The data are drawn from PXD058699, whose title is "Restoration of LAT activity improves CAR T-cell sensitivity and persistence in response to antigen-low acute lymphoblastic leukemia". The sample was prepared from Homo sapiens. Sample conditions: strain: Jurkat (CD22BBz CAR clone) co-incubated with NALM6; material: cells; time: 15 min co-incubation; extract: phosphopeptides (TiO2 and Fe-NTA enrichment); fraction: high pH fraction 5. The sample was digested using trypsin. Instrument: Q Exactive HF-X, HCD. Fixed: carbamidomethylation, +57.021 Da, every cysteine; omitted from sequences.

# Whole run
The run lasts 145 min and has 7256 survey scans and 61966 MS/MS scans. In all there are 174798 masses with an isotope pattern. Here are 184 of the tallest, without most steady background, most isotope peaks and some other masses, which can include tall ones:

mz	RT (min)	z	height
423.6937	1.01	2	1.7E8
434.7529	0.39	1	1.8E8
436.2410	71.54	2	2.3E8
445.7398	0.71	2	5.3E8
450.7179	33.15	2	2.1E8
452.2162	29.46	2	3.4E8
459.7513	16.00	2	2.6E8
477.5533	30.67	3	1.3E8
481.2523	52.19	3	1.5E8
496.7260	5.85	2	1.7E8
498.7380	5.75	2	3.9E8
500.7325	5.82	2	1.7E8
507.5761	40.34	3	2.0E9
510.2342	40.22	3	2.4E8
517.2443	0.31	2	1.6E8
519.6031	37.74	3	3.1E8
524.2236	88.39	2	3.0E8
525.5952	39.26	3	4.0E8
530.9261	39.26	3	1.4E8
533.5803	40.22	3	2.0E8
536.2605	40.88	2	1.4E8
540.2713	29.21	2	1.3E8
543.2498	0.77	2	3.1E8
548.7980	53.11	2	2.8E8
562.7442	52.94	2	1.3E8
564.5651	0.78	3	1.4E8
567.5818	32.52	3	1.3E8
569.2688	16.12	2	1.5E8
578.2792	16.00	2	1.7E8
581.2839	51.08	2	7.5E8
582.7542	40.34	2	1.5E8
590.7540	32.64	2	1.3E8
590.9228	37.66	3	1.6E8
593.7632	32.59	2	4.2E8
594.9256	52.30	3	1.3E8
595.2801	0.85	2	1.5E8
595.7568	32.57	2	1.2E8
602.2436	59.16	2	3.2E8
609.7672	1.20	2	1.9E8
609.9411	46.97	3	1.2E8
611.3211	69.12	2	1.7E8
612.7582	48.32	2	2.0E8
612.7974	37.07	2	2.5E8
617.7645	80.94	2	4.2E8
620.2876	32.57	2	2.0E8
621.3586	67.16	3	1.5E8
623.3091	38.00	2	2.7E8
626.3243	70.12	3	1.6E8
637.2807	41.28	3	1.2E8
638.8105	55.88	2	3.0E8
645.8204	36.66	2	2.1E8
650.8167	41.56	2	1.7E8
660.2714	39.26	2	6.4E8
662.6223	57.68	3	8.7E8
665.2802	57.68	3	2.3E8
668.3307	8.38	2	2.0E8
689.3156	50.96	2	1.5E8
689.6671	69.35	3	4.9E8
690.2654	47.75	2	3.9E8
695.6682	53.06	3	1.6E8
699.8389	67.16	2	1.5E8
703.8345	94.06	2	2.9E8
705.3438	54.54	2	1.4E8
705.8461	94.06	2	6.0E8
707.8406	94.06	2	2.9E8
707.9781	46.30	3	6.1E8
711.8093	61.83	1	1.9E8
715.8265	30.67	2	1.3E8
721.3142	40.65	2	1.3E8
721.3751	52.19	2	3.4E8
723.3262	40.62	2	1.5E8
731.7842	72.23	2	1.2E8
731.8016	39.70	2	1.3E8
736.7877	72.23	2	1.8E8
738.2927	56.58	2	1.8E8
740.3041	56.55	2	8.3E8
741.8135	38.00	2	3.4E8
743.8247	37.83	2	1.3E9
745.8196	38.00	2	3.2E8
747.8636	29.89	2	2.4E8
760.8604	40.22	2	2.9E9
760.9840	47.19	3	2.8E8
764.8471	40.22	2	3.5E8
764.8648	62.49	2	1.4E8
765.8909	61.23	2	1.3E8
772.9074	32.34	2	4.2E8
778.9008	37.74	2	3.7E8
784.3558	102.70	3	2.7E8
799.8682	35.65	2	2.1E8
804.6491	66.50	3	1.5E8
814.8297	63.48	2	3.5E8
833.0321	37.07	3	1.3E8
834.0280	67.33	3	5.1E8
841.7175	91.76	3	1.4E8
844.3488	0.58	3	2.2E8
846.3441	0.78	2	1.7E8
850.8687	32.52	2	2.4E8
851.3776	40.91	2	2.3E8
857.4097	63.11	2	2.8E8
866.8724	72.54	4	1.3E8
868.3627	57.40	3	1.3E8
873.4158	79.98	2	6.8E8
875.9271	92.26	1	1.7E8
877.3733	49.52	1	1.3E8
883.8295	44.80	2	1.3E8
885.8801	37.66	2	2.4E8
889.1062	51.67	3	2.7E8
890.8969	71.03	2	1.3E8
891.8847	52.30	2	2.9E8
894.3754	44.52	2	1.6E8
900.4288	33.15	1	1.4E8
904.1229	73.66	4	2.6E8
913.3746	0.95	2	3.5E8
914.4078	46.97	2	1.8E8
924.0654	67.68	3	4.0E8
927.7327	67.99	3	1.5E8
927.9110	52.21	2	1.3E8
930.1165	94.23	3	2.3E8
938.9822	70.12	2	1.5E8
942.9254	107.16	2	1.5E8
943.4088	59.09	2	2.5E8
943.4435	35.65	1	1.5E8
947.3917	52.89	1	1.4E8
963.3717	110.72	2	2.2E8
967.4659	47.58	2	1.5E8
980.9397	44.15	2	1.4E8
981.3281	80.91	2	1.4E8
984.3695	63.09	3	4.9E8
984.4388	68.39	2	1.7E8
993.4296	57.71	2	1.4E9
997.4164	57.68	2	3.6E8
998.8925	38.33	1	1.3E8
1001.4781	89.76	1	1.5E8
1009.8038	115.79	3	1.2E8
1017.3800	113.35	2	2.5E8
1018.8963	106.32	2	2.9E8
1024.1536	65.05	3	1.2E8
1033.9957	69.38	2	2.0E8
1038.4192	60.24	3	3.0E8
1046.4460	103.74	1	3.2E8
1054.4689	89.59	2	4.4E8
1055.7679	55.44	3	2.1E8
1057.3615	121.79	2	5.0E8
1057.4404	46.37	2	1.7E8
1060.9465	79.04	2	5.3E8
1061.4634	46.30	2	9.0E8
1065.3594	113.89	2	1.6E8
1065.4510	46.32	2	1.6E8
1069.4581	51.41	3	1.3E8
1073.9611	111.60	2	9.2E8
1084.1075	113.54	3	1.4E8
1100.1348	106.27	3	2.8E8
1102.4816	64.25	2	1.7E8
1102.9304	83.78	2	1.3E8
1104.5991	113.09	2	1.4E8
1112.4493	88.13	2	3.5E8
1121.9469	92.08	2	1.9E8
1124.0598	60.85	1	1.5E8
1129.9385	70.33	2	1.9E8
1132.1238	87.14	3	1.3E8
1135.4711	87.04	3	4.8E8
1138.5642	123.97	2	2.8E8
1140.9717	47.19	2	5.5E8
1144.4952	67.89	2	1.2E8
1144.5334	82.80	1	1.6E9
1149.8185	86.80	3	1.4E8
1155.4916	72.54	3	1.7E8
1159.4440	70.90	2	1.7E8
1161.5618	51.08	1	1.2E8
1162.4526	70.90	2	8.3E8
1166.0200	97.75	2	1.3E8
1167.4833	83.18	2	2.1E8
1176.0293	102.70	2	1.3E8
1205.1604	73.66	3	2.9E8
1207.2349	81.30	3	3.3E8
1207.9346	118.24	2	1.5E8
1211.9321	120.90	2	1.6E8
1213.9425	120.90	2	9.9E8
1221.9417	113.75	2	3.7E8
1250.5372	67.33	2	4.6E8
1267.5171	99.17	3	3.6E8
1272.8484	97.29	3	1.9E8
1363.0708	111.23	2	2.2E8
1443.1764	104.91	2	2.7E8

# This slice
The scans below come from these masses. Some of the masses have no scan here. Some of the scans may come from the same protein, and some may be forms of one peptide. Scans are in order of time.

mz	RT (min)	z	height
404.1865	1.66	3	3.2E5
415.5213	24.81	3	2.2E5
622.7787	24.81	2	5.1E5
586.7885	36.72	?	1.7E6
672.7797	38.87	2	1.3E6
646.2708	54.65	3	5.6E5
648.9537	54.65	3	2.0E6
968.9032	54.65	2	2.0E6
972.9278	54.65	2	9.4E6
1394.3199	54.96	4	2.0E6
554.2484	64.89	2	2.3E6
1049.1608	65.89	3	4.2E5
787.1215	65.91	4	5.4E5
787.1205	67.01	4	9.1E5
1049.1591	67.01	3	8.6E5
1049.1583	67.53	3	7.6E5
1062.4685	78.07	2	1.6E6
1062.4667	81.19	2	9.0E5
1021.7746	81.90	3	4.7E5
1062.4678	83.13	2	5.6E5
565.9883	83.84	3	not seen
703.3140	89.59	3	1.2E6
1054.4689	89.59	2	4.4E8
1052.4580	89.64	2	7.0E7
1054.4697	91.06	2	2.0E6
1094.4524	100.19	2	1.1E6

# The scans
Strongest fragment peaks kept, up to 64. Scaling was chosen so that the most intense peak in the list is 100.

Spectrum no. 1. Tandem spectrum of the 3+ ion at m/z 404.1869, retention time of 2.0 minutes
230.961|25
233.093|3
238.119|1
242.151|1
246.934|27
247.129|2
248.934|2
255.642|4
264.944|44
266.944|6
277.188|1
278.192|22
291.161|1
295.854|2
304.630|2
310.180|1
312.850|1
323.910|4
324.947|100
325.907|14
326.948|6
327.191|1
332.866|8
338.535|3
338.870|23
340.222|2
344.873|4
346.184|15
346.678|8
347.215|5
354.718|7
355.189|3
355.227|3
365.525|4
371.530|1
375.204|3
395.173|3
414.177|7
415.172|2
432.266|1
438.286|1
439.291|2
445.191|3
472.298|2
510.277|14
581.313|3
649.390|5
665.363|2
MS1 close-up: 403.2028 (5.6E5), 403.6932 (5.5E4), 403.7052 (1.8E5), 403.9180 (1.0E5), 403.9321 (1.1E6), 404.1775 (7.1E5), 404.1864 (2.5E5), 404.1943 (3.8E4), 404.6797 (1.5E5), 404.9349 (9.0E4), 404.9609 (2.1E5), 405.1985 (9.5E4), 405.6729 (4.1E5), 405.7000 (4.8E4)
Explained peaks: nothing assigned
Putative peptide: not identified

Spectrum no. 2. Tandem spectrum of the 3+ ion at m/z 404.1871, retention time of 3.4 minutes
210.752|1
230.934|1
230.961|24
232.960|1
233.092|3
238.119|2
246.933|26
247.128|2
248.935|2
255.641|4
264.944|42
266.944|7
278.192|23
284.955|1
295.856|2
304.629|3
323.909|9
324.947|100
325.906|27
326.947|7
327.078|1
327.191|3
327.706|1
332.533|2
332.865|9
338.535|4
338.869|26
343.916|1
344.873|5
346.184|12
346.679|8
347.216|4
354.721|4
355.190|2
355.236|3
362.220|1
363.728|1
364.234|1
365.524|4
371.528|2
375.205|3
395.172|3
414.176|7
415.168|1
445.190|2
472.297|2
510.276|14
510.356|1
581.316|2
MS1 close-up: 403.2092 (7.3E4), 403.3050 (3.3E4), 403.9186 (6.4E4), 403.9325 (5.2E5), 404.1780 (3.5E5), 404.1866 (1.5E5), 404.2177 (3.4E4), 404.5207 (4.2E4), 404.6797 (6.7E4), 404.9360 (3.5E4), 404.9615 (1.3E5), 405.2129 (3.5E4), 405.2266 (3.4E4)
Explained peaks: nothing assigned
Putative peptide: none found

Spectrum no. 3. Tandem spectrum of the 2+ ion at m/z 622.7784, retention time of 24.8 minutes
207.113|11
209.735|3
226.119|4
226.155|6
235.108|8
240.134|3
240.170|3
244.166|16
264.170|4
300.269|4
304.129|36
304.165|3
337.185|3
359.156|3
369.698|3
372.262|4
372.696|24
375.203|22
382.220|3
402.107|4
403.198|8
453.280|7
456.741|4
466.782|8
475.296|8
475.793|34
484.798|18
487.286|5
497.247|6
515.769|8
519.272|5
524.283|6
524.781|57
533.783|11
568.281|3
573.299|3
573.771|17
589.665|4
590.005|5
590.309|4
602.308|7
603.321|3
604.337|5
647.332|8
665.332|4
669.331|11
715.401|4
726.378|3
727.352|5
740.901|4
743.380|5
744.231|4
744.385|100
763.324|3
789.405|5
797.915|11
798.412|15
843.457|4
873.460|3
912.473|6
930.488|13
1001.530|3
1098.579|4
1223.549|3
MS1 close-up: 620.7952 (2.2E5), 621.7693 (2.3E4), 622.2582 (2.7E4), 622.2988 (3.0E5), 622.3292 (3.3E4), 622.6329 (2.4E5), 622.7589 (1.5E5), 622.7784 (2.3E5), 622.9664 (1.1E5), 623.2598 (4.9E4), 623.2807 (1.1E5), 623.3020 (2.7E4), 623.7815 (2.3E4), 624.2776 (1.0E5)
Explained peaks:
| m/z | ion |
|---|---|
| 519.272 | y(5) |
| 590.309 | y(6) |
| 647.332 | y(7) |
| 744.385 | y(8) |
| 372.696 | y(8)++ |
| 843.457 | y(9) |
| 235.108 | b(2) |
| 402.107 | b(3) |
| 726.378 | y(8)-H2O |
| 727.352 | y(8)-NH3 |
| 912.473 | y(10)-H3PO4 |
| 456.741 | y(10)-H3PO4++ |
| 304.129 | b(3)-H3PO4 |
| 403.198 | b(4)-H3PO4 |
| 207.113 | a(2) |
| 226.119 | internal PGA |
Putative peptide: AYS[+79.9663]VPGAGGHSR[+6.0201] - 0.99

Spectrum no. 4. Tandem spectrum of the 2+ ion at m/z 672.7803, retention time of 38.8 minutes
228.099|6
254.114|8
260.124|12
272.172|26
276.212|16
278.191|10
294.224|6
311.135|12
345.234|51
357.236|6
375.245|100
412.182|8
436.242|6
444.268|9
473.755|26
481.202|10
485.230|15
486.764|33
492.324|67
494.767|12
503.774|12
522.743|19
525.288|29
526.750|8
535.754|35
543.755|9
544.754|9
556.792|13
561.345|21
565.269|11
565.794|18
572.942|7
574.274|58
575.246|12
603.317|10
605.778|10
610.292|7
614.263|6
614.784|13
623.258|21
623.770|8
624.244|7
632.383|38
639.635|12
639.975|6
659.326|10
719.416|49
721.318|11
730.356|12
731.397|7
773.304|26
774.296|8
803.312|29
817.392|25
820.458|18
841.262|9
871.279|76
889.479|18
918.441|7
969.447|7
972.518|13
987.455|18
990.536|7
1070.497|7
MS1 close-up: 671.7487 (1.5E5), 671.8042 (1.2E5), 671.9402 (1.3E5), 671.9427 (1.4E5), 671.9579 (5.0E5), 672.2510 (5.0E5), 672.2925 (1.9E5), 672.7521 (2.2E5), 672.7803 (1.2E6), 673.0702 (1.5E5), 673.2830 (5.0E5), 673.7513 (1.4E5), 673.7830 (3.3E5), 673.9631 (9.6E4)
Explained peaks:
| m/z | ion |
|---|---|
| 294.224 | y(2) |
| 492.324 | y(4) |
| 659.326 | y(5) |
| 730.356 | y(6) |
| 817.392 | y(7) |
| 918.441 | y(8) |
| 260.124 | b(3) |
| 276.212 | y(2)-H2O |
| 561.345 | y(5)-H3PO4 |
| 632.383 | y(6)-H3PO4 |
| 719.416 | y(7)-H3PO4 |
| 820.458 | y(8)-H3PO4 |
| 987.455 | y(9)-H3PO4 |
| 544.754 | y(10)-H3PO4++ |
Putative peptide: SATS[+79.9663]TSAS[+79.9663]PTLR[+6.0201] - 0.95

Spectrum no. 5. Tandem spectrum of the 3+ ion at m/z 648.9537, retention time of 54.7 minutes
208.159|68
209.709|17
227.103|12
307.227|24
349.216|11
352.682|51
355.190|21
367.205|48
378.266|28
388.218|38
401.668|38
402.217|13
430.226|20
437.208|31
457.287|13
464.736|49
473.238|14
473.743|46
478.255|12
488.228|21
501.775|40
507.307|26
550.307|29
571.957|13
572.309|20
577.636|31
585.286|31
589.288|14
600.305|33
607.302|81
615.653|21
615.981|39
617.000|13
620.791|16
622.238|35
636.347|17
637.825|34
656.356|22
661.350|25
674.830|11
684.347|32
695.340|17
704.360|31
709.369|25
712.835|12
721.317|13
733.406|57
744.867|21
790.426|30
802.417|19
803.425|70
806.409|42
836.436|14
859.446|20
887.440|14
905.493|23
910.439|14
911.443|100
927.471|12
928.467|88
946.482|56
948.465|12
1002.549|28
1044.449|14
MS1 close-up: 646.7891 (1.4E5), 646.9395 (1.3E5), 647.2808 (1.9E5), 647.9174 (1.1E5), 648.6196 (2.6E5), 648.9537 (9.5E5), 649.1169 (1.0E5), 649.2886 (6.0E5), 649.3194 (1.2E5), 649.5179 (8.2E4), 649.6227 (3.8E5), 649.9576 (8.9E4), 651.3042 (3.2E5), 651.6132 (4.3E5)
Explained peaks:
| m/z | ion |
|---|---|
| 208.159 | y(2) |
| 307.227 | y(3) |
| 378.266 | y(4) |
| 507.307 | y(5) |
| 636.347 | y(6) |
| 733.406 | y(7) |
| 367.205 | y(7)++ |
| 790.426 | y(8) |
| 1044.449 | y(10) |
| 620.791 | y(12)++ |
| 401.668 | b(6)++ |
| 859.446 | y(9)-H3PO4 |
| 430.226 | y(9)-H3PO4++ |
| 946.482 | y(10)-H3PO4 |
| 473.743 | y(10)-H3PO4++ |
| 349.216 | b(3)-H3PO4 |
| 478.255 | b(4)-H3PO4 |
| 607.302 | b(5)-H3PO4 |
| 704.360 | b(6)-H3PO4 |
| 352.682 | b(6)-H3PO4++ |
| 803.425 | b(7)-H3PO4 |
| 402.217 | b(7)-H3PO4++ |
| 227.103 | internal EP |
Putative peptide: FS[+79.9663]K[+4.0251]EEPVSS[+79.9663]GPEEAVGK[+4.0251] - 0.90; alternatively FS[+79.9663]K[+4.0251]EEPVS[+79.9663]SGPEEAVGK[+4.0251] - 0.05

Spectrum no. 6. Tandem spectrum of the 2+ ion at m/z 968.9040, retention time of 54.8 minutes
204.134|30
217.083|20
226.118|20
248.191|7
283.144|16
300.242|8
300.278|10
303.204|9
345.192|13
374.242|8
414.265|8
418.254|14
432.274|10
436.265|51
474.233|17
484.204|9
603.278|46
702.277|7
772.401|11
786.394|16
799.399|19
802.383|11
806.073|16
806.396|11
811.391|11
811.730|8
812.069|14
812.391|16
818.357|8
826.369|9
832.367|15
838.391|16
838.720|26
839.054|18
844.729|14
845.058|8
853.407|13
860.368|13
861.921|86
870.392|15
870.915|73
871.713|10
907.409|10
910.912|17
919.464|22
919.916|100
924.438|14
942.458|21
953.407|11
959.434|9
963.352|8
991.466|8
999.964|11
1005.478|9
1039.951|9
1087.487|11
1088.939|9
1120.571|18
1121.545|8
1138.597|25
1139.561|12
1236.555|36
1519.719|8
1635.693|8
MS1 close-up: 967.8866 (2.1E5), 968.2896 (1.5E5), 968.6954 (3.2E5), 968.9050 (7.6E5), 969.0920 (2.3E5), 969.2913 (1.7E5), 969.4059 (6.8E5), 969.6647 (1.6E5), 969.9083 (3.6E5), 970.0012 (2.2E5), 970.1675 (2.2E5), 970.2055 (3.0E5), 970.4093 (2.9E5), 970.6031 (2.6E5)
Explained peaks:
| m/z | ion |
|---|---|
| 204.134 | y(2) |
| 303.204 | y(3) |
| 374.242 | y(4) |
| 786.394 | y(8) |
| 953.407 | y(9) |
| 1236.555 | y(12) |
| 942.458 | y(10)-H3PO4 |
| 345.192 | b(3)-H3PO4 |
| 474.233 | b(4)-H3PO4 |
| 603.278 | b(5)-H3PO4 |
| 799.399 | b(7)-H3PO4 |
| 1635.693 | b(15)-H3PO4 |
| 818.357 | b(15)-H3PO4++ |
| 919.916 | p-H3PO4++ |
Putative peptide: FS[+79.9663]KEEPVSS[+79.9663]GPEEAVGK - 0.85; alternatively FS[+79.9663]KEEPVS[+79.9663]SGPEEAVGK - 0.10

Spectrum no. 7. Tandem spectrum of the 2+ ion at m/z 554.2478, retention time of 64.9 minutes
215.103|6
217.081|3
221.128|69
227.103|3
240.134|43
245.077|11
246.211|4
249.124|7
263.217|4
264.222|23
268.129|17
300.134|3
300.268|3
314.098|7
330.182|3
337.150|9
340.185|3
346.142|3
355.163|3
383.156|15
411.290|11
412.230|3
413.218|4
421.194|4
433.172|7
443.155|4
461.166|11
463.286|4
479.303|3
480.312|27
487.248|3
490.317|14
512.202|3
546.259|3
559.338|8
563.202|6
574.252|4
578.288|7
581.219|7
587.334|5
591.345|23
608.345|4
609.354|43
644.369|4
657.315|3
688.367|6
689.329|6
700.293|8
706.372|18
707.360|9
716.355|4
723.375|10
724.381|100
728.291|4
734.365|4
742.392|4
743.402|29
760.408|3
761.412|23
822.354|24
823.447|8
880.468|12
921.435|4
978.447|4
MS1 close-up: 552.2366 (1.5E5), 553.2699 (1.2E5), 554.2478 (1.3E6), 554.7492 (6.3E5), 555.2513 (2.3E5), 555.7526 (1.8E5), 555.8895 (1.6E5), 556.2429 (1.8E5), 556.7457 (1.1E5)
Explained peaks:
| m/z | ion |
|---|---|
| 264.222 | y(2) |
| 411.290 | y(3) |
| 578.288 | y(4) |
| 822.354 | y(6) |
| 978.447 | y(8) |
| 246.211 | y(2)-H2O |
| 480.312 | y(4)-H3PO4 |
| 609.354 | y(5)-H3PO4 |
| 724.381 | y(6)-H3PO4 |
| 823.447 | y(7)-H3PO4 |
| 412.230 | y(7)-H3PO4++ |
| 880.468 | y(8)-H3PO4 |
| 268.129 | b(3)-H2O |
| 383.156 | b(4)-H2O |
| 512.202 | b(5)-H2O |
| 215.103 | internal VD |
| 217.081 | internal DE-CO |
| 245.077 | internal DE |
Putative peptide: EGVDES[+79.9663]FIK[+4.0251] - 0.99

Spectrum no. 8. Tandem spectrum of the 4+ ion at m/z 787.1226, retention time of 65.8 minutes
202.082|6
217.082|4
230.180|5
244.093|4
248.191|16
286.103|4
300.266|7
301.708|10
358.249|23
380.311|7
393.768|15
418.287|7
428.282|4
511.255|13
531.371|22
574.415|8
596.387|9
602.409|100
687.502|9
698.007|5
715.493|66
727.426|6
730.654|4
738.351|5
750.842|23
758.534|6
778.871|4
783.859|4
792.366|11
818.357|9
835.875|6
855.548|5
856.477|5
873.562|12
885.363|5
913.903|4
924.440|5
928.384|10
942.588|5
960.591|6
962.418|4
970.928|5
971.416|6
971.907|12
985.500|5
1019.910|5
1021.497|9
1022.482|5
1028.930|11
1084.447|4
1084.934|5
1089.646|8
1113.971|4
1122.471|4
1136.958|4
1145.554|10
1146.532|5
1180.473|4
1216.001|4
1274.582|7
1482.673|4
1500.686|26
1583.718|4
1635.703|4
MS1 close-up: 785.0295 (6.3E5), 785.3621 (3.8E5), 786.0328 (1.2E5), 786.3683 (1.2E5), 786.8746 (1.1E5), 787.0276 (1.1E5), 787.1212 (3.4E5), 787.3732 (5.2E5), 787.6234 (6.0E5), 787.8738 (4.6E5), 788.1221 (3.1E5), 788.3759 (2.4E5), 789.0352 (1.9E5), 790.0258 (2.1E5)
Explained peaks:
| m/z | ion |
|---|---|
| 248.191 | y(2) |
| 380.311 | y(3) |
| 596.387 | y(5) |
| 727.426 | y(6) |
| 856.477 | y(7) |
| 1274.582 | y(10) |
| 1500.686 | y(12) |
| 750.842 | y(12)++ |
| 928.384 | y(15)++ |
| 971.907 | y(16)++ |
| 1028.930 | y(17)++ |
| 1136.958 | y(19)++ |
| 1180.473 | y(20)++ |
| 1216.001 | y(21)++ |
| 418.287 | b(4) |
| 531.371 | b(5) |
| 602.409 | b(6) |
| 301.708 | b(6)++ |
| 715.493 | b(7) |
| 358.249 | b(7)++ |
| 393.768 | b(8)++ |
| 873.562 | b(9) |
| 960.591 | b(10) |
| 1089.646 | b(11) |
| 230.180 | y(2)-H2O |
| 1482.673 | y(12)-H2O |
| 1583.718 | y(13)-H3PO4 |
| 792.366 | y(13)-H3PO4++ |
| 835.875 | y(14)-H3PO4++ |
| 1019.910 | y(17)-H2O++ |
| 1084.447 | y(18)-H2O++ |
| 1084.934 | y(18)-NH3++ |
| 855.548 | b(9)-H2O |
| 428.282 | b(9)-H2O++ |
| 942.588 | b(10)-H2O |
| 574.415 | a(6) |
| 687.502 | a(7) |
| 202.082 | internal NS |
| 217.082 | internal SE |
| 244.093 | internal EN |
Putative peptide: R[+6.0201]LAALALASSENSSST[+79.9663]PEECEEMSEK[+4.0251]PK[+4.0251] - 0.95

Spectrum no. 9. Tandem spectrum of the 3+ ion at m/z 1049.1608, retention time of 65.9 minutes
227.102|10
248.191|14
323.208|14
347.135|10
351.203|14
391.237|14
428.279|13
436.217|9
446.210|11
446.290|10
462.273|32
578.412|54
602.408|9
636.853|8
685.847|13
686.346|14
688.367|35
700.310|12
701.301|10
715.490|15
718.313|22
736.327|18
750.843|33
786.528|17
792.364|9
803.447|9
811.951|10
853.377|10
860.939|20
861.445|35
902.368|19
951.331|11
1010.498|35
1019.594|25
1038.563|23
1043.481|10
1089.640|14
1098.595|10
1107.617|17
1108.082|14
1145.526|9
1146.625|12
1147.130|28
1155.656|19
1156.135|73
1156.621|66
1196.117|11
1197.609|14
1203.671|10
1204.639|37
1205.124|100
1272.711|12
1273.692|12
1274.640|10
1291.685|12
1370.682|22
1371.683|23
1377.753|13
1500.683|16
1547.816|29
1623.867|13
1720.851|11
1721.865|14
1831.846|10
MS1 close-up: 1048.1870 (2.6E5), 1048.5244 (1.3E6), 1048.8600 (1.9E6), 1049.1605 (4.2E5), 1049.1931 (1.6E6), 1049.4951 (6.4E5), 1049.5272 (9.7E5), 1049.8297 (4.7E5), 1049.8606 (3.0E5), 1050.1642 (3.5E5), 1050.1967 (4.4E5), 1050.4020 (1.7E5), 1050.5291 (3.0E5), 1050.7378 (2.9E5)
Explained peaks:
| m/z | ion |
|---|---|
| 248.191 | y(2) |
| 1145.526 | y(9) |
| 1500.683 | y(12) |
| 750.843 | y(12)++ |
| 602.408 | b(6) |
| 715.490 | b(7) |
| 786.528 | b(8) |
| 1089.640 | b(11) |
| 1203.671 | b(12) |
| 1377.753 | b(14) |
| 792.364 | y(13)-H3PO4++ |
| 428.279 | b(9)-H2O++ |
| 1272.711 | b(13)-H2O |
| 1273.692 | b(13)-NH3 |
| 636.853 | b(13)-H2O++ |
| 1547.816 | b(16)-H3PO4 |
| 1043.481 | p-NH3+++ |
Putative peptide: R[+6.0201]LAALALASSENSSST[+79.9663]PEECEEMSEK[+4.0251]PK[+4.0251] - 0.45; alternatively R[+6.0201]LAALALASSENS[+79.9663]SSTPEECEEMSEK[+4.0251]PK[+4.0251] - 0.35

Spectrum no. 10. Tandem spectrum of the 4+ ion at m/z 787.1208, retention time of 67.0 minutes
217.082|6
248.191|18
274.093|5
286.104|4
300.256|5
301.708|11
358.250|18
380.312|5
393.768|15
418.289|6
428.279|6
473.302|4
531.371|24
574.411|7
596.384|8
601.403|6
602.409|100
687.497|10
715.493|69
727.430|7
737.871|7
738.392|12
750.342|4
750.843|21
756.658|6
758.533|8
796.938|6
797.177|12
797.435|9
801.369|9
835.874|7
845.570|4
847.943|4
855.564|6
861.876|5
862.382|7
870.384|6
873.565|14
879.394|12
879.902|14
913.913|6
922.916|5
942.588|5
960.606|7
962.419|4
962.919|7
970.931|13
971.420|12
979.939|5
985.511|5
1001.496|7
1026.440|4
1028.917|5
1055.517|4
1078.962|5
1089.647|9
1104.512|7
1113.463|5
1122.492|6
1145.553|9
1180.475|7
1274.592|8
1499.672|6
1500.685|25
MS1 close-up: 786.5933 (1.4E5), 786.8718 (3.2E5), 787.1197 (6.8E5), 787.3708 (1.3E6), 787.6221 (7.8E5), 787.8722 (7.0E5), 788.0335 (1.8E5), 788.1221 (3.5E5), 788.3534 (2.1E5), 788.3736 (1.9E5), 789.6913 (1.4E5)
Same precursor as scan 8. A modification may sit on another residue here, which would move the fragments between the two sites. Recurring here: scan 8's y(3), y(5), y(6), y(10), y(12), y(12)++, y(17)++ and y(20)++.
Explained peaks:
| m/z | ion |
|---|---|
| 248.191 | y(2) |
| 380.312 | y(3) |
| 596.384 | y(5) |
| 727.430 | y(6) |
| 985.511 | y(8) |
| 1145.553 | y(9) |
| 1274.592 | y(10) |
| 1500.685 | y(12) |
| 750.843 | y(12)++ |
| 801.369 | y(13)++ |
| 1028.917 | y(17)++ |
| 1180.475 | y(20)++ |
| 418.289 | b(4) |
| 531.371 | b(5) |
| 602.409 | b(6) |
| 301.708 | b(6)++ |
| 715.493 | b(7) |
| 358.250 | b(7)++ |
| 393.768 | b(8)++ |
| 873.565 | b(9) |
| 960.606 | b(10) |
| 1089.647 | b(11) |
| 835.874 | y(14)-H3PO4++ |
| 879.394 | y(15)-H3PO4++ |
| 922.916 | y(16)-H3PO4++ |
| 979.939 | y(17)-H3PO4++ |
| 855.564 | b(9)-H2O |
| 428.279 | b(9)-H2O++ |
| 942.588 | b(10)-H2O |
| 574.411 | a(6) |
| 687.497 | a(7) |
| 845.570 | a(9) |
| 217.082 | internal SE |
| 879.902 | y(15)-H3PO4++ iso1 |
Putative peptide: R[+6.0201]LAALALASSENSSS[+79.9663]TPEECEEMSEK[+4.0251]PK[+4.0251] - 0.55; alternatively R[+6.0201]LAALALASSENSS[+79.9663]STPEECEEMSEK[+4.0251]PK[+4.0251] - 0.20; alternatively R[+6.0201]LAALALASSENSSST[+79.9663]PEECEEMSEK[+4.0251]PK[+4.0251] - 0.15

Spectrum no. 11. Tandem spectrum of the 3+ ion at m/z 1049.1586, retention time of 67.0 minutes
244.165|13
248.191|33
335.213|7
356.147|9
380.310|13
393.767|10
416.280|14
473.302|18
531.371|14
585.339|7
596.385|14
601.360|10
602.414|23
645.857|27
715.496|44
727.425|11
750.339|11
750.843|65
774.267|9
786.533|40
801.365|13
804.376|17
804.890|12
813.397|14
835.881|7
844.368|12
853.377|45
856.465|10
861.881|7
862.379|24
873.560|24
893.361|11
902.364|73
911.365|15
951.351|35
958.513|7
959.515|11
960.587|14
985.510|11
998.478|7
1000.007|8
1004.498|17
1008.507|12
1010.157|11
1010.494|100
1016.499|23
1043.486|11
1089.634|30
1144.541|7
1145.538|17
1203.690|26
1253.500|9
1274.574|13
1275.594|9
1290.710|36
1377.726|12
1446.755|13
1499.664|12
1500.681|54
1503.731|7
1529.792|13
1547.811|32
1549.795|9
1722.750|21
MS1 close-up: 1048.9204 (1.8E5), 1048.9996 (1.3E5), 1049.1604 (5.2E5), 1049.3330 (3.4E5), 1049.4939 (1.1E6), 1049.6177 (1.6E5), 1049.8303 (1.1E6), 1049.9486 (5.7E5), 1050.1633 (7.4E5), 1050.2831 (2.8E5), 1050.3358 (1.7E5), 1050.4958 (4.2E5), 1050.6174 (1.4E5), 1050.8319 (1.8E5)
Same neutral mass as scan 8, at another charge. Shared peaks include that scan's y(2), y(3), y(5), y(6), y(7), y(10), y(12) and y(12)++.
Explained peaks:
| m/z | ion |
|---|---|
| 248.191 | y(2) |
| 380.310 | y(3) |
| 596.385 | y(5) |
| 727.425 | y(6) |
| 856.465 | y(7) |
| 985.510 | y(8) |
| 1145.538 | y(9) |
| 1274.574 | y(10) |
| 1500.681 | y(12) |
| 750.843 | y(12)++ |
| 531.371 | b(5) |
| 602.414 | b(6) |
| 715.496 | b(7) |
| 786.533 | b(8) |
| 393.767 | b(8)++ |
| 873.560 | b(9) |
| 960.587 | b(10) |
| 1089.634 | b(11) |
| 1203.690 | b(12) |
| 1290.710 | b(13) |
| 645.857 | b(13)++ |
| 1377.726 | b(14) |
| 835.881 | y(14)-H3PO4++ |
| 1446.755 | b(15)-H2O |
| 1547.811 | b(16)-H3PO4 |
| 1016.499 | p-H3PO4+++ |
| 1043.486 | p-NH3+++ |
| 356.147 | internal PEE |
Putative peptide: R[+6.0201]LAALALASSENSSST[+79.9663]PEECEEMSEK[+4.0251]PK[+4.0251] - 0.50; alternatively R[+6.0201]LAALALASSENSSS[+79.9663]TPEECEEMSEK[+4.0251]PK[+4.0251] - 0.45

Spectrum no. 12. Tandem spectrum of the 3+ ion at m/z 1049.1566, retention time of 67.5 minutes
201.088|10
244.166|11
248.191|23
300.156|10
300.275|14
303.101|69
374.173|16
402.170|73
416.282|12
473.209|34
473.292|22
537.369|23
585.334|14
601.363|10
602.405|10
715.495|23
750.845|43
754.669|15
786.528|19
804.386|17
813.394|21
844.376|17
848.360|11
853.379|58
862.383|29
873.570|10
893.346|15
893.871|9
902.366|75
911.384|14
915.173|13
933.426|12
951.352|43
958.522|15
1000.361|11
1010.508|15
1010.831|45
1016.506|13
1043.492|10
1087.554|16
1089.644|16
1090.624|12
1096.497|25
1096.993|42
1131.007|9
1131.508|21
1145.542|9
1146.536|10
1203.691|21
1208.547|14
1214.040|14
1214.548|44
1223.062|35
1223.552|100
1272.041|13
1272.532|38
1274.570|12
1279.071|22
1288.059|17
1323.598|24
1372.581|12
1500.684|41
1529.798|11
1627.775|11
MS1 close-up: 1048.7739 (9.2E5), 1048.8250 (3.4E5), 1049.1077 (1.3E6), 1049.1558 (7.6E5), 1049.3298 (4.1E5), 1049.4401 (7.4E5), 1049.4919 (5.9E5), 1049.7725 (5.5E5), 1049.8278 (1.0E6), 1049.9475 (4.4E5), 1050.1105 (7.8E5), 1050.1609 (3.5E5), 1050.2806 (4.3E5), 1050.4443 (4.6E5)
Explained peaks:
| m/z | ion |
|---|---|
| 248.191 | y(2) |
| 1145.542 | y(9) |
| 1274.570 | y(10) |
| 1500.684 | y(12) |
| 750.845 | y(12)++ |
| 1272.532 | y(22)++ |
| 602.405 | b(6) |
| 715.495 | b(7) |
| 786.528 | b(8) |
| 873.570 | b(9) |
| 1089.644 | b(11) |
| 1203.691 | b(12) |
| 1223.552 | y(22)-H3PO4++ |
| 1627.775 | b(16)-H2O |
| 1096.497 | b(21)-H3PO4++ |
| 1016.506 | p-H3PO4+++ |
| 1043.492 | p-NH3+++ |
| 1096.993 | b(21)-H3PO4++ iso1 |
| 1146.536 | y(9) iso1 |
Putative peptide: R[+6.0201]LAALALASSENSSST[+79.9663]PEECEEMSEK[+4.0251]PK[+4.0251] - 0.30; alternatively R[+6.0201]LAALALASSENSS[+79.9663]STPEECEEMSEK[+4.0251]PK[+4.0251] - 0.25; alternatively R[+6.0201]LAALALASSENS[+79.9663]SSTPEECEEMSEK[+4.0251]PK[+4.0251] - 0.20; alternatively R[+6.0201]LAALALASSENSSS[+79.9663]TPEECEEMSEK[+4.0251]PK[+4.0251] - 0.10

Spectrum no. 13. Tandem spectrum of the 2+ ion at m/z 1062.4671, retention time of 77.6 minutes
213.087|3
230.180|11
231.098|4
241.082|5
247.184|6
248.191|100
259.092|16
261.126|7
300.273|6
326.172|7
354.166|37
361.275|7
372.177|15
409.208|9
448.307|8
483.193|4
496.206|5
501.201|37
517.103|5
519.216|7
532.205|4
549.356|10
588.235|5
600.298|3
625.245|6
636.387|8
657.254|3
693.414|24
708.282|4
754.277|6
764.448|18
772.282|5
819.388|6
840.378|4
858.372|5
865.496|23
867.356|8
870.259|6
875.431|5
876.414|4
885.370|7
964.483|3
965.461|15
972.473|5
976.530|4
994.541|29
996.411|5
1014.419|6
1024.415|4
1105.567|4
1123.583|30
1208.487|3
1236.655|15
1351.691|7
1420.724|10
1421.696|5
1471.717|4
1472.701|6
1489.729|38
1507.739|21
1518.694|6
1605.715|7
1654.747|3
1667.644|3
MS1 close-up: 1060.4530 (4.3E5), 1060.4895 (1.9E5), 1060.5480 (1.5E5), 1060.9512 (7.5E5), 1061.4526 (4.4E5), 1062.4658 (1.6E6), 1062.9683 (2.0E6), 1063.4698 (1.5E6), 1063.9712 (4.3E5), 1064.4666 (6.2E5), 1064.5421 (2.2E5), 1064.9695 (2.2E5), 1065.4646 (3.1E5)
Explained peaks:
| m/z | ion |
|---|---|
| 248.191 | y(2) |
| 361.275 | y(3) |
| 448.307 | y(4) |
| 549.356 | y(5) |
| 636.387 | y(6) |
| 693.414 | y(7) |
| 764.448 | y(8) |
| 865.496 | y(9) |
| 994.541 | y(10) |
| 1123.583 | y(11) |
| 1236.655 | y(12) |
| 1351.691 | y(13) |
| 1518.694 | y(14) |
| 1605.715 | y(15) |
| 259.092 | b(2) |
| 372.177 | b(3) |
| 519.216 | b(4) |
| 230.180 | y(2)-H2O |
| 976.530 | y(10)-H2O |
| 1105.567 | y(11)-H2O |
| 1420.724 | y(14)-H3PO4 |
| 1507.739 | y(15)-H3PO4 |
| 241.082 | b(2)-H2O |
| 354.166 | b(3)-H2O |
| 501.201 | b(4)-H2O |
| 588.235 | b(5)-H2O |
| 870.259 | b(7)-H2O |
| 231.098 | a(2) |
| 261.126 | internal LM[+15.9949] |
| 517.103 | internal M[+15.9949]SS[+79.9663]D |
Putative peptide: EELM[+15.9949]SS[+79.9663]DLEETAGSTSIPK[+4.0251] - 0.90; alternatively EELM[+15.9949]S[+79.9663]SDLEETAGSTSIPK[+4.0251] - 0.10

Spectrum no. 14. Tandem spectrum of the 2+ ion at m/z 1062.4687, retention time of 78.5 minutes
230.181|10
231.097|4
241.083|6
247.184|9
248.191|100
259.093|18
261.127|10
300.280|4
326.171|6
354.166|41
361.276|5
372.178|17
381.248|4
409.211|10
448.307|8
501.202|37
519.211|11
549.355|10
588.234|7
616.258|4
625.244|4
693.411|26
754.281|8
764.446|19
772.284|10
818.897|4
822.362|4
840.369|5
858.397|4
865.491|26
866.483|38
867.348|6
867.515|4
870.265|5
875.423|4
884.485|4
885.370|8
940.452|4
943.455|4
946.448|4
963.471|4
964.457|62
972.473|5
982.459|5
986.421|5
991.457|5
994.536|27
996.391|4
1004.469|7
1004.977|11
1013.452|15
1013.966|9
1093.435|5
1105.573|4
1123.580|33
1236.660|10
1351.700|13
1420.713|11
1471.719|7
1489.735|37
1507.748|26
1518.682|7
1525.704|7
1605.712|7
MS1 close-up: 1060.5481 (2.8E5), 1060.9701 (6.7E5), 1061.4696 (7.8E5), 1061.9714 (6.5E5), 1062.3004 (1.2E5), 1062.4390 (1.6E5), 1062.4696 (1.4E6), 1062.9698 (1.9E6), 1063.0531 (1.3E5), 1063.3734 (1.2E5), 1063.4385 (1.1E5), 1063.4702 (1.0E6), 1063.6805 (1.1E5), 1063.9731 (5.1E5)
The same precursor as scan 13. The peaks in common include scan 13's y(8), y(9), y(10), y(11), y(12), y(13), y(14) and y(15).
Explained peaks:
| m/z | ion |
|---|---|
| 248.191 | y(2) |
| 361.276 | y(3) |
| 448.307 | y(4) |
| 549.355 | y(5) |
| 693.411 | y(7) |
| 764.446 | y(8) |
| 865.491 | y(9) |
| 994.536 | y(10) |
| 1123.580 | y(11) |
| 1236.660 | y(12) |
| 1351.700 | y(13) |
| 1518.682 | y(14) |
| 1605.712 | y(15) |
| 259.093 | b(2) |
| 372.178 | b(3) |
| 519.211 | b(4) |
| 230.181 | y(2)-H2O |
| 1105.573 | y(11)-H2O |
| 1420.713 | y(14)-H3PO4 |
| 1507.748 | y(15)-H3PO4 |
| 241.083 | b(2)-H2O |
| 354.166 | b(3)-H2O |
| 501.202 | b(4)-H2O |
| 588.234 | b(5)-H2O |
| 870.265 | b(7)-H2O |
| 231.097 | a(2) |
| 261.127 | internal LM[+15.9949] |
Putative peptide: EELM[+15.9949]SS[+79.9663]DLEETAGSTSIPK[+4.0251] - 0.90; alternatively EELM[+15.9949]S[+79.9663]SDLEETAGSTSIPK[+4.0251] - 0.05

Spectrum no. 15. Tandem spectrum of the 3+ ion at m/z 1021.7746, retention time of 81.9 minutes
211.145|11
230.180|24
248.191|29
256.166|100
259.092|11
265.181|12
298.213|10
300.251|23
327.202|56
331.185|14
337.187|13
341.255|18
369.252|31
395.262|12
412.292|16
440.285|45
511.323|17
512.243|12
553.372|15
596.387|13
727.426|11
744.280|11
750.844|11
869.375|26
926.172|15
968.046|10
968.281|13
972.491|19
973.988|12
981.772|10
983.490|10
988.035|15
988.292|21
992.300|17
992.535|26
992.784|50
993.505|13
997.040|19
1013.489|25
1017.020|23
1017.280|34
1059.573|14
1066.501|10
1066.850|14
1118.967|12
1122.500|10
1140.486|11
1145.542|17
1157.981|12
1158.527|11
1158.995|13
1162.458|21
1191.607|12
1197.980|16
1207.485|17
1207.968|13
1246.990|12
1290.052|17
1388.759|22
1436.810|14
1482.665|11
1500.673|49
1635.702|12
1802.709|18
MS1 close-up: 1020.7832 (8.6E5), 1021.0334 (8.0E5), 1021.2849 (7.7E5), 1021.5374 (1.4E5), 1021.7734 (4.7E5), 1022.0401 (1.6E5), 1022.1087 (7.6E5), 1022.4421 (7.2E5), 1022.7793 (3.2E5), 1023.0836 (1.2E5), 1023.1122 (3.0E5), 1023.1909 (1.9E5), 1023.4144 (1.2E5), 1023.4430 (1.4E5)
Explained peaks:
| m/z | ion |
|---|---|
| 248.191 | y(2) |
| 596.387 | y(5) |
| 727.426 | y(6) |
| 1145.542 | y(9) |
| 1500.673 | y(12) |
| 750.844 | y(12)++ |
| 256.166 | b(3) |
| 369.252 | b(4) |
| 440.285 | b(5) |
| 553.372 | b(6) |
| 230.180 | y(2)-H2O |
| 1482.665 | y(12)-H2O |
| 341.255 | a(4) |
| 412.292 | a(5) |
| 298.213 | internal LAL |
| 327.202 | internal AALA |
Putative peptide: LAALALAS[+79.9663]SENSSST[+79.9663]PEECEEMSEK[+4.0251]PK[+4.0251] - 0.10; alternatively LAALALAS[+79.9663]S[+79.9663]ENSSSTPEECEEMSEK[+4.0251]PK[+4.0251] - 0.10; alternatively LAALALASSENS[+79.9663]SST[+79.9663]PEECEEMSEK[+4.0251]PK[+4.0251] - 0.10; alternatively LAALALASSENSS[+79.9663]ST[+79.9663]PEECEEMSEK[+4.0251]PK[+4.0251] - 0.05

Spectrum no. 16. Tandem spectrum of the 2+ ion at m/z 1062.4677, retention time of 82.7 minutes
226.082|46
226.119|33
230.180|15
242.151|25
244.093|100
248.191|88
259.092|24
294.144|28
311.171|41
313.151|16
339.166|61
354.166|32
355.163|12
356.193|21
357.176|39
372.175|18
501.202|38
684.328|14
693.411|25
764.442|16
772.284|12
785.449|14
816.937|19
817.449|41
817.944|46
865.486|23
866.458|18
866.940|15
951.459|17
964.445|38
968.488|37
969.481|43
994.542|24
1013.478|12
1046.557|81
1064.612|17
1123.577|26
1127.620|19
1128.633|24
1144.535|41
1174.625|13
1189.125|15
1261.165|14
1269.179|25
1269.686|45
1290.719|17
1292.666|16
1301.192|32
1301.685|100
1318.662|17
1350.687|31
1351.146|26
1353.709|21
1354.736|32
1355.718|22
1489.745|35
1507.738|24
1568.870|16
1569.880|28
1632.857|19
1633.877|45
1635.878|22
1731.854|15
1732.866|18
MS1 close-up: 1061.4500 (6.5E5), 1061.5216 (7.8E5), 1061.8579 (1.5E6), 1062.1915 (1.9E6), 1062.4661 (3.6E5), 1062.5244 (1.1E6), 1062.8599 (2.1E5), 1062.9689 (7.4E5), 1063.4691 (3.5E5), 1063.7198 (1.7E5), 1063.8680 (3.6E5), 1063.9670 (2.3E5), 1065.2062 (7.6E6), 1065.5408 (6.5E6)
Same precursor as scan 13, but 5 min later. A modification may sit on another residue here, which would move the fragments between the two sites. Recurring here: that scan's b(2), b(3), y(2), y(7), y(8), y(9), y(10) and y(11).
Explained peaks:
| m/z | ion |
|---|---|
| 248.191 | y(2) |
| 693.411 | y(7) |
| 764.442 | y(8) |
| 865.486 | y(9) |
| 994.542 | y(10) |
| 1123.577 | y(11) |
| 259.092 | b(2) |
| 372.175 | b(3) |
| 230.180 | y(2)-H2O |
| 1507.738 | y(15)-H3PO4 |
| 354.166 | b(3)-H2O |
| 501.202 | b(4)-H2O |
| 1013.478 | p-H3PO4++ |
Putative peptide: EELM[+15.9949]S[+79.9663]SDLEETAGSTSIPK[+4.0251] - 0.55; alternatively EELM[+15.9949]SS[+79.9663]DLEETAGSTSIPK[+4.0251] - 0.45

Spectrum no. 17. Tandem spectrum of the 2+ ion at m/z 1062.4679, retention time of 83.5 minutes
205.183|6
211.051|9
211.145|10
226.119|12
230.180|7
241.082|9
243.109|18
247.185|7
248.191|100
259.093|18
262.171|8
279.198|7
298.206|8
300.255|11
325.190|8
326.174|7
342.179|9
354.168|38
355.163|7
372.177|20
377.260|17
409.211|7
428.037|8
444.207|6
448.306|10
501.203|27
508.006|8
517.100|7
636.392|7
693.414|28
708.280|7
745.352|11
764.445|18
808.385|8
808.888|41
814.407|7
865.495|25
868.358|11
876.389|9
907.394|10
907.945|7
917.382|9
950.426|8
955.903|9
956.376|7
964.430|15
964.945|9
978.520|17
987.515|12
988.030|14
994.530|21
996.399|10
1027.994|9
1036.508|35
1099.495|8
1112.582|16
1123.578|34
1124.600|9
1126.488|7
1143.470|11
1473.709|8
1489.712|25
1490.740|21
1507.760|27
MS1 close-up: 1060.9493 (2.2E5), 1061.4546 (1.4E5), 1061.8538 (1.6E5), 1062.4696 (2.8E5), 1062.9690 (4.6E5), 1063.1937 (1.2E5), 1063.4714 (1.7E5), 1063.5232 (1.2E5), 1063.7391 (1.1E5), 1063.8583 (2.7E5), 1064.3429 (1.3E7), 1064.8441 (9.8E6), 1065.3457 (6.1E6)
Same precursor as scan 14, but 5 min later. Recurring here: scan 14's b(3), y(2), y(4), y(7), y(8), y(9), y(10) and y(11).
Explained peaks:
| m/z | ion |
|---|---|
| 248.191 | y(2) |
| 448.306 | y(4) |
| 636.392 | y(6) |
| 693.414 | y(7) |
| 764.445 | y(8) |
| 865.495 | y(9) |
| 994.530 | y(10) |
| 1123.578 | y(11) |
| 259.093 | b(2) |
| 372.177 | b(3) |
| 230.180 | y(2)-H2O |
| 1507.760 | y(15)-H3PO4 |
| 868.358 | y(16)-NH3++ |
| 241.082 | b(2)-H2O |
| 354.168 | b(3)-H2O |
| 501.203 | b(4)-H2O |
| 211.145 | internal IP |
| 517.100 | internal M[+15.9949]SS[+79.9663]D |
Putative peptide: EELM[+15.9949]SS[+79.9663]DLEETAGSTSIPK[+4.0251] - 0.75; alternatively EELM[+15.9949]S[+79.9663]SDLEETAGSTSIPK[+4.0251] - 0.25

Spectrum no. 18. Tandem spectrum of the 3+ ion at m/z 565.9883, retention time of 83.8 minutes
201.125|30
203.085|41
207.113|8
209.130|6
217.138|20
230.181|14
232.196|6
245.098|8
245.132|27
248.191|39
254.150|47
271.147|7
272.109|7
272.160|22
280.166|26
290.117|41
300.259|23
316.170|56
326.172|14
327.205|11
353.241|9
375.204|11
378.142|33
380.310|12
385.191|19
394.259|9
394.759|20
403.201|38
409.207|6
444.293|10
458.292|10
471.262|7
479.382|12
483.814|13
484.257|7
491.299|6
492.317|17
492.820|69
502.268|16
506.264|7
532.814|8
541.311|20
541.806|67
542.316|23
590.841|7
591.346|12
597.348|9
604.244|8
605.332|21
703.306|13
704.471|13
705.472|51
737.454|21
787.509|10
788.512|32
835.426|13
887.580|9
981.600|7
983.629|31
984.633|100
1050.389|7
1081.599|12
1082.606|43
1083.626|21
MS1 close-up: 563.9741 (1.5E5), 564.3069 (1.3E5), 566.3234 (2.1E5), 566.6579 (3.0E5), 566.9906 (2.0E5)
Explained peaks: nothing assigned
Putative peptide: no reliable match

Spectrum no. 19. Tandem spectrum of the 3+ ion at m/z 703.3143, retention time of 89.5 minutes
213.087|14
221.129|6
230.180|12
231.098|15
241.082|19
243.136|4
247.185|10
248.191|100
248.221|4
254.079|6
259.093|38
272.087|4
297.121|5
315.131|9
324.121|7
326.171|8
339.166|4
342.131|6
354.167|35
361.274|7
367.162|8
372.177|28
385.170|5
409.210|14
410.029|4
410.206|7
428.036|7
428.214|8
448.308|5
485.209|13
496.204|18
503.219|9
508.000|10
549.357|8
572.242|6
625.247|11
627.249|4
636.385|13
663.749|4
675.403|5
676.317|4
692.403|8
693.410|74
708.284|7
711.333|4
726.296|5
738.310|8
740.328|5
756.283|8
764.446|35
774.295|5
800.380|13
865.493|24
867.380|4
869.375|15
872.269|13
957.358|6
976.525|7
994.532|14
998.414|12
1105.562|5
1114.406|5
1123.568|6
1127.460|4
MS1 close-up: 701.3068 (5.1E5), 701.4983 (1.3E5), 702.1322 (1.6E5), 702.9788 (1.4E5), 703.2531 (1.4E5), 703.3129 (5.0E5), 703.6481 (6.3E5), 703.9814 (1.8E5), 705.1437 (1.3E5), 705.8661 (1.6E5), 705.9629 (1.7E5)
Relative to scan 13, the neutral mass is about 16.00 Da lighter. Recurring here: that scan's y(4), y(5), y(6), y(7), y(8), y(9), y(10) and y(11). Shifted by that mass: that scan's b(4) to 503.219.
Explained peaks:
| m/z | ion |
|---|---|
| 248.191 | y(2) |
| 361.274 | y(3) |
| 448.308 | y(4) |
| 549.357 | y(5) |
| 636.385 | y(6) |
| 693.410 | y(7) |
| 764.446 | y(8) |
| 865.493 | y(9) |
| 994.532 | y(10) |
| 1123.568 | y(11) |
| 259.093 | b(2) |
| 372.177 | b(3) |
| 503.219 | b(4) |
| 872.269 | b(7) |
| 1114.406 | b(9) |
| 230.180 | y(2)-H2O |
| 675.403 | y(7)-H2O |
| 976.525 | y(10)-H2O |
| 1105.562 | y(11)-H2O |
| 241.082 | b(2)-H2O |
| 354.167 | b(3)-H2O |
| 485.209 | b(4)-H2O |
| 572.242 | b(5)-H2O |
| 774.295 | b(7)-H3PO4 |
| 231.098 | a(2) |
| 243.136 | internal EL |
Putative peptide: EELMSS[+79.9663]DLEETAGSTSIPK[+4.0251] - 0.75; alternatively EELMS[+79.9663]SDLEETAGSTSIPK[+4.0251] - 0.25

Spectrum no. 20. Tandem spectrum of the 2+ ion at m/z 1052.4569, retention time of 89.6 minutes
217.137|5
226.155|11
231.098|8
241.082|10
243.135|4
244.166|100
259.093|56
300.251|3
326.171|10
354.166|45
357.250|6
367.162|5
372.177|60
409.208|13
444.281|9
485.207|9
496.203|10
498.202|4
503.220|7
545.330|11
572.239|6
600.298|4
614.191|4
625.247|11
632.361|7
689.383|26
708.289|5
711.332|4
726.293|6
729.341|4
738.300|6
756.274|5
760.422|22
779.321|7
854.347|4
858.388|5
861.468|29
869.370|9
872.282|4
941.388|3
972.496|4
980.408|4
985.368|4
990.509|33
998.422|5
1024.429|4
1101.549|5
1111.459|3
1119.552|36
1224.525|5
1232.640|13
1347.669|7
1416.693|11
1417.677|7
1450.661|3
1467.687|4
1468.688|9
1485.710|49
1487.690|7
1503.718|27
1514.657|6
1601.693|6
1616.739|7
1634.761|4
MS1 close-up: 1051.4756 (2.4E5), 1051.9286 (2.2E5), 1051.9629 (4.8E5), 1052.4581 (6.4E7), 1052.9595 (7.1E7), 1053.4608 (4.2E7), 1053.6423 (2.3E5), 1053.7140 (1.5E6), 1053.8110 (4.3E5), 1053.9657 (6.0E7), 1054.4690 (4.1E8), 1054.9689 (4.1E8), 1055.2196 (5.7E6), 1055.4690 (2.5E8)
Explained peaks:
| m/z | ion |
|---|---|
| 244.166 | y(2) |
| 357.250 | y(3) |
| 444.281 | y(4) |
| 545.330 | y(5) |
| 632.361 | y(6) |
| 689.383 | y(7) |
| 760.422 | y(8) |
| 861.468 | y(9) |
| 990.509 | y(10) |
| 1119.552 | y(11) |
| 1232.640 | y(12) |
| 1347.669 | y(13) |
| 1514.657 | y(14) |
| 1601.693 | y(15) |
| 259.093 | b(2) |
| 372.177 | b(3) |
| 503.220 | b(4) |
| 872.282 | b(7) |
| 985.368 | b(8) |
| 226.155 | y(2)-H2O |
| 972.496 | y(10)-H2O |
| 1101.549 | y(11)-H2O |
| 1416.693 | y(14)-H3PO4 |
| 1503.718 | y(15)-H3PO4 |
| 1634.761 | y(16)-H3PO4 |
| 241.082 | b(2)-H2O |
| 354.166 | b(3)-H2O |
| 485.207 | b(4)-H2O |
| 572.239 | b(5)-H2O |
| 231.098 | a(2) |
| 243.135 | internal EL |
Putative peptide: EELMSS[+79.9663]DLEETAGSTSIPK - 0.85; alternatively EELMS[+79.9663]SDLEETAGSTSIPK - 0.10

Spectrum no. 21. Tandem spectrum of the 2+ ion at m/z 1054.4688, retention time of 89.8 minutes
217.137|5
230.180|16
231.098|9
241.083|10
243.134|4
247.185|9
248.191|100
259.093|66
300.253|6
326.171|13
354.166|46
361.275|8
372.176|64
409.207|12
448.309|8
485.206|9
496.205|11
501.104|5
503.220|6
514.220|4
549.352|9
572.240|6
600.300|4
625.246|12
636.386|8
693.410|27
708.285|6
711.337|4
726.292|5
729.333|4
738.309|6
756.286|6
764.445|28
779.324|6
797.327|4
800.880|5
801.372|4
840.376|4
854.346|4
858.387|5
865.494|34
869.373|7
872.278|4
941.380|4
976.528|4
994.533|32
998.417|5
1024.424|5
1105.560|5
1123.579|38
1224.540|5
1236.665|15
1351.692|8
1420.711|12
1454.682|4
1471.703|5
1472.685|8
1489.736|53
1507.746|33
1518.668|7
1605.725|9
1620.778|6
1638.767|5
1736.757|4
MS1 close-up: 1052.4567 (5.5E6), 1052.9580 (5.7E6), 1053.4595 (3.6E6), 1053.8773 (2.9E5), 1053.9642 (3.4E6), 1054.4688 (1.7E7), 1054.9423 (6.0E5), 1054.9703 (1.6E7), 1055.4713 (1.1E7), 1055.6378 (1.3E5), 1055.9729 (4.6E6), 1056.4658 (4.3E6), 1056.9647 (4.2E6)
Compared with scan 20, this peptide measures about 4.02 Da heavier. Shared peaks include that scan's b(2), b(3), b(4) and b(7). Moved by the same mass: scan 20's y(2) to 248.191, y(3) to 361.275, y(4) to 448.309, y(5) to 549.352, y(6) to 636.386.
Explained peaks:
| m/z | ion |
|---|---|
| 248.191 | y(2) |
| 361.275 | y(3) |
| 448.309 | y(4) |
| 549.352 | y(5) |
| 636.386 | y(6) |
| 693.410 | y(7) |
| 764.445 | y(8) |
| 865.494 | y(9) |
| 994.533 | y(10) |
| 1123.579 | y(11) |
| 1236.665 | y(12) |
| 1351.692 | y(13) |
| 1605.725 | y(15) |
| 1736.757 | y(16) |
| 259.093 | b(2) |
| 372.176 | b(3) |
| 503.220 | b(4) |
| 872.278 | b(7) |
| 230.180 | y(2)-H2O |
| 976.528 | y(10)-H2O |
| 1105.560 | y(11)-H2O |
| 1420.711 | y(14)-H3PO4 |
| 1507.746 | y(15)-H3PO4 |
| 1638.767 | y(16)-H3PO4 |
| 241.083 | b(2)-H2O |
| 354.166 | b(3)-H2O |
| 485.206 | b(4)-H2O |
| 572.240 | b(5)-H2O |
| 231.098 | a(2) |
| 243.134 | internal EL |
| 501.104 | internal MSS[+79.9663]D |
Putative peptide: EELMSS[+79.9663]DLEETAGSTSIPK[+4.0251] - 0.75; alternatively EELMS[+79.9663]SDLEETAGSTSIPK[+4.0251] - 0.20

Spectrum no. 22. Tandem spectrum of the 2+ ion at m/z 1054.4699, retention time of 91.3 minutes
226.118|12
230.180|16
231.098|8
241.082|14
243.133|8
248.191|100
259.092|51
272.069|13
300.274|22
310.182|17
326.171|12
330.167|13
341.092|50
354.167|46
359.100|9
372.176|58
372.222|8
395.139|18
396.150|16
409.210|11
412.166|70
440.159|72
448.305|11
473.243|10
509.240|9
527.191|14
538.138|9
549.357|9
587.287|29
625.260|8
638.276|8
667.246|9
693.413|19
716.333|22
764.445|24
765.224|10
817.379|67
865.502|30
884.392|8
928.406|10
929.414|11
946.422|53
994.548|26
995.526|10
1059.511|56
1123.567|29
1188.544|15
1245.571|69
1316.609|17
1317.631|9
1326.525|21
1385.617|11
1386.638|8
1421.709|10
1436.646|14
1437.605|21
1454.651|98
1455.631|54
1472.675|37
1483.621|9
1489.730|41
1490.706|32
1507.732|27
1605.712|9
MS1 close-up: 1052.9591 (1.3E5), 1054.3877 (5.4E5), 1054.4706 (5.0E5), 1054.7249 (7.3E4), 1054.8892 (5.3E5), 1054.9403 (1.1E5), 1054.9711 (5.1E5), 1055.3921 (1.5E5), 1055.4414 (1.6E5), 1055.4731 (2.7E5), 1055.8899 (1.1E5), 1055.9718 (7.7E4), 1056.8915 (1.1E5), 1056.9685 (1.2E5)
Compared with scan 20, this peptide measures about 4.03 Da heavier. The peaks in common include that scan's b(2) and b(3). Shifted by that mass: that scan's y(2) to 248.191, y(4) to 448.305, y(5) to 549.357, y(7) to 693.413, y(8) to 764.445.
Explained peaks:
| m/z | ion |
|---|---|
| 248.191 | y(2) |
| 448.305 | y(4) |
| 549.357 | y(5) |
| 693.413 | y(7) |
| 764.445 | y(8) |
| 865.502 | y(9) |
| 994.548 | y(10) |
| 1123.567 | y(11) |
| 1605.712 | y(15) |
| 259.092 | b(2) |
| 372.176 | b(3) |
| 230.180 | y(2)-H2O |
| 1421.709 | y(14)-NH3 |
| 1507.732 | y(15)-H3PO4 |
| 241.082 | b(2)-H2O |
| 354.167 | b(3)-H2O |
| 231.098 | a(2) |
Putative peptide: EELMS[+79.9663]SDLEETAGSTSIPK[+4.0251] - 0.65; alternatively EELMSS[+79.9663]DLEETAGSTSIPK[+4.0251] - 0.35

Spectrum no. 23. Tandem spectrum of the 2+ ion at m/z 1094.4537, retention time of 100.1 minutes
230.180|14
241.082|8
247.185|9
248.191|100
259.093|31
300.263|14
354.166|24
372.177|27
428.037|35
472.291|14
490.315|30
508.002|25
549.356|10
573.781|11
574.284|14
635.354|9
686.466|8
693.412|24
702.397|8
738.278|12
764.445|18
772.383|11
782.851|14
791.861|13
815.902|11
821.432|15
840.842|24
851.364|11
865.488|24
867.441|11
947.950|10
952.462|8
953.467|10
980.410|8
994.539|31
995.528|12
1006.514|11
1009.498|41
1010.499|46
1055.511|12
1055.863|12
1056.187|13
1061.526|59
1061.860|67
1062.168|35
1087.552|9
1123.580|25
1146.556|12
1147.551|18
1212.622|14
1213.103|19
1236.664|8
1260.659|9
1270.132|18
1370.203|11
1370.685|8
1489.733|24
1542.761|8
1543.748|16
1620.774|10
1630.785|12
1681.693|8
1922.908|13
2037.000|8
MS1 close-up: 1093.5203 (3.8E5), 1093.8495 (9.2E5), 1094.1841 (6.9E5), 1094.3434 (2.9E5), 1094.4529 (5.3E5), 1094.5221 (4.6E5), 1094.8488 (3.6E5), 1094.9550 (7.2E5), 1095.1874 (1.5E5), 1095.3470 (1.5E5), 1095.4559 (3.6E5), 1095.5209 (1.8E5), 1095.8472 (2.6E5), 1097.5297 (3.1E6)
Relative to scan 14, the neutral mass is about 63.97 Da heavier. Recurring here: that scan's y(2), y(5), y(7), y(8), y(9), y(10), y(11) and y(12).
Explained peaks:
| m/z | ion |
|---|---|
| 248.191 | y(2) |
| 549.356 | y(5) |
| 693.412 | y(7) |
| 764.445 | y(8) |
| 865.488 | y(9) |
| 994.539 | y(10) |
| 1123.580 | y(11) |
| 1236.664 | y(12) |
| 259.093 | b(2) |
| 372.177 | b(3) |
| 230.180 | y(2)-H2O |
| 241.082 | b(2)-H2O |
| 354.166 | b(3)-H2O |
Putative peptide: EELMS[+79.9663]S[+79.9663]DLEETAGSTSIPK[+4.0251] - 0.99

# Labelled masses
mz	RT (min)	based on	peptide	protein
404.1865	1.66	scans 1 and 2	unassigned	-
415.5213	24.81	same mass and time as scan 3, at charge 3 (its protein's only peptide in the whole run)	AYS[+79.9663]VPGAGGHSR[+6.0201]	DOK3 (or a close relative) (rests on one peptide)
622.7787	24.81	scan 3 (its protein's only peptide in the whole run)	AYS[+79.9663]VPGAGGHSR[+6.0201]	DOK3 (or a close relative) (rests on one peptide)
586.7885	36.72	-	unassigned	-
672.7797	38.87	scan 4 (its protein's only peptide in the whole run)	SATS[+79.9663]TSAS[+79.9663]PTLR[+6.0201]	DNAJC6 (rests on one peptide)
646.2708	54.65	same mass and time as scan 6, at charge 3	FS[+79.9663]KEEPVSS[+79.9663]GPEEAVGK (site uncertain)	NOP56
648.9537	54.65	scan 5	FS[+79.9663]K[+4.0251]EEPVSS[+79.9663]GPEEAVGK[+4.0251] (site uncertain)	NOP56
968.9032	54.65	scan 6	FS[+79.9663]KEEPVSS[+79.9663]GPEEAVGK (site uncertain)	NOP56
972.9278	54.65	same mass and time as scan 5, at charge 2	FS[+79.9663]K[+4.0251]EEPVSS[+79.9663]GPEEAVGK[+4.0251] (site uncertain)	NOP56
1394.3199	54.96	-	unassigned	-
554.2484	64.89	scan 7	EGVDES[+79.9663]FIK[+4.0251]	HEATR1
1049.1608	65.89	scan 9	R[+6.0201]LAALALASSENSSST[+79.9663]PEECEEMSEK[+4.0251]PK[+4.0251] (only a guess)	NOP56, if the peptide is right
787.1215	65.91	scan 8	R[+6.0201]LAALALASSENSSST[+79.9663]PEECEEMSEK[+4.0251]PK[+4.0251]	NOP56
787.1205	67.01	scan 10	R[+6.0201]LAALALASSENSSS[+79.9663]TPEECEEMSEK[+4.0251]PK[+4.0251] (site uncertain)	NOP56
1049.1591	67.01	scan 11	R[+6.0201]LAALALASSENSSST[+79.9663]PEECEEMSEK[+4.0251]PK[+4.0251] (site uncertain)	NOP56
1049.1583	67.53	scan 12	R[+6.0201]LAALALASSENSSST[+79.9663]PEECEEMSEK[+4.0251]PK[+4.0251] (site uncertain)	NOP56
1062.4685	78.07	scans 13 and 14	EELM[+15.9949]SS[+79.9663]DLEETAGSTSIPK[+4.0251] (site uncertain)	NOP56
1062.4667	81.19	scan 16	EELM[+15.9949]S[+79.9663]SDLEETAGSTSIPK[+4.0251] (site uncertain)	NOP56
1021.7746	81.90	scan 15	LAALALAS[+79.9663]SENSSST[+79.9663]PEECEEMSEK[+4.0251]PK[+4.0251] (only a guess)	NOP56, if the peptide is right
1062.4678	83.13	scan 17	EELM[+15.9949]SS[+79.9663]DLEETAGSTSIPK[+4.0251] (site uncertain)	NOP56
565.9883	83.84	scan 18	unassigned	-
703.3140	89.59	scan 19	EELMSS[+79.9663]DLEETAGSTSIPK[+4.0251] (site uncertain)	NOP56
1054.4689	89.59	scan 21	EELMSS[+79.9663]DLEETAGSTSIPK[+4.0251] (site uncertain)	NOP56
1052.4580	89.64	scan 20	EELMSS[+79.9663]DLEETAGSTSIPK (site uncertain)	NOP56
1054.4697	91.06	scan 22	EELMS[+79.9663]SDLEETAGSTSIPK[+4.0251] (site uncertain)	NOP56
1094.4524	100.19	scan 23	EELMS[+79.9663]S[+79.9663]DLEETAGSTSIPK[+4.0251]	NOP56

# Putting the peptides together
- Scans 5, 6, 8, 10, 11, 12, 13, 14, 16, 17, 19, 20, 21, 22 and 23: 3 peptides of Nucleolar protein 56 (NOP56, O00567). These scans cover residues 453-480, 515-533 and 562-578 of its 594 residues. Scans 9 and 15 may belong here too.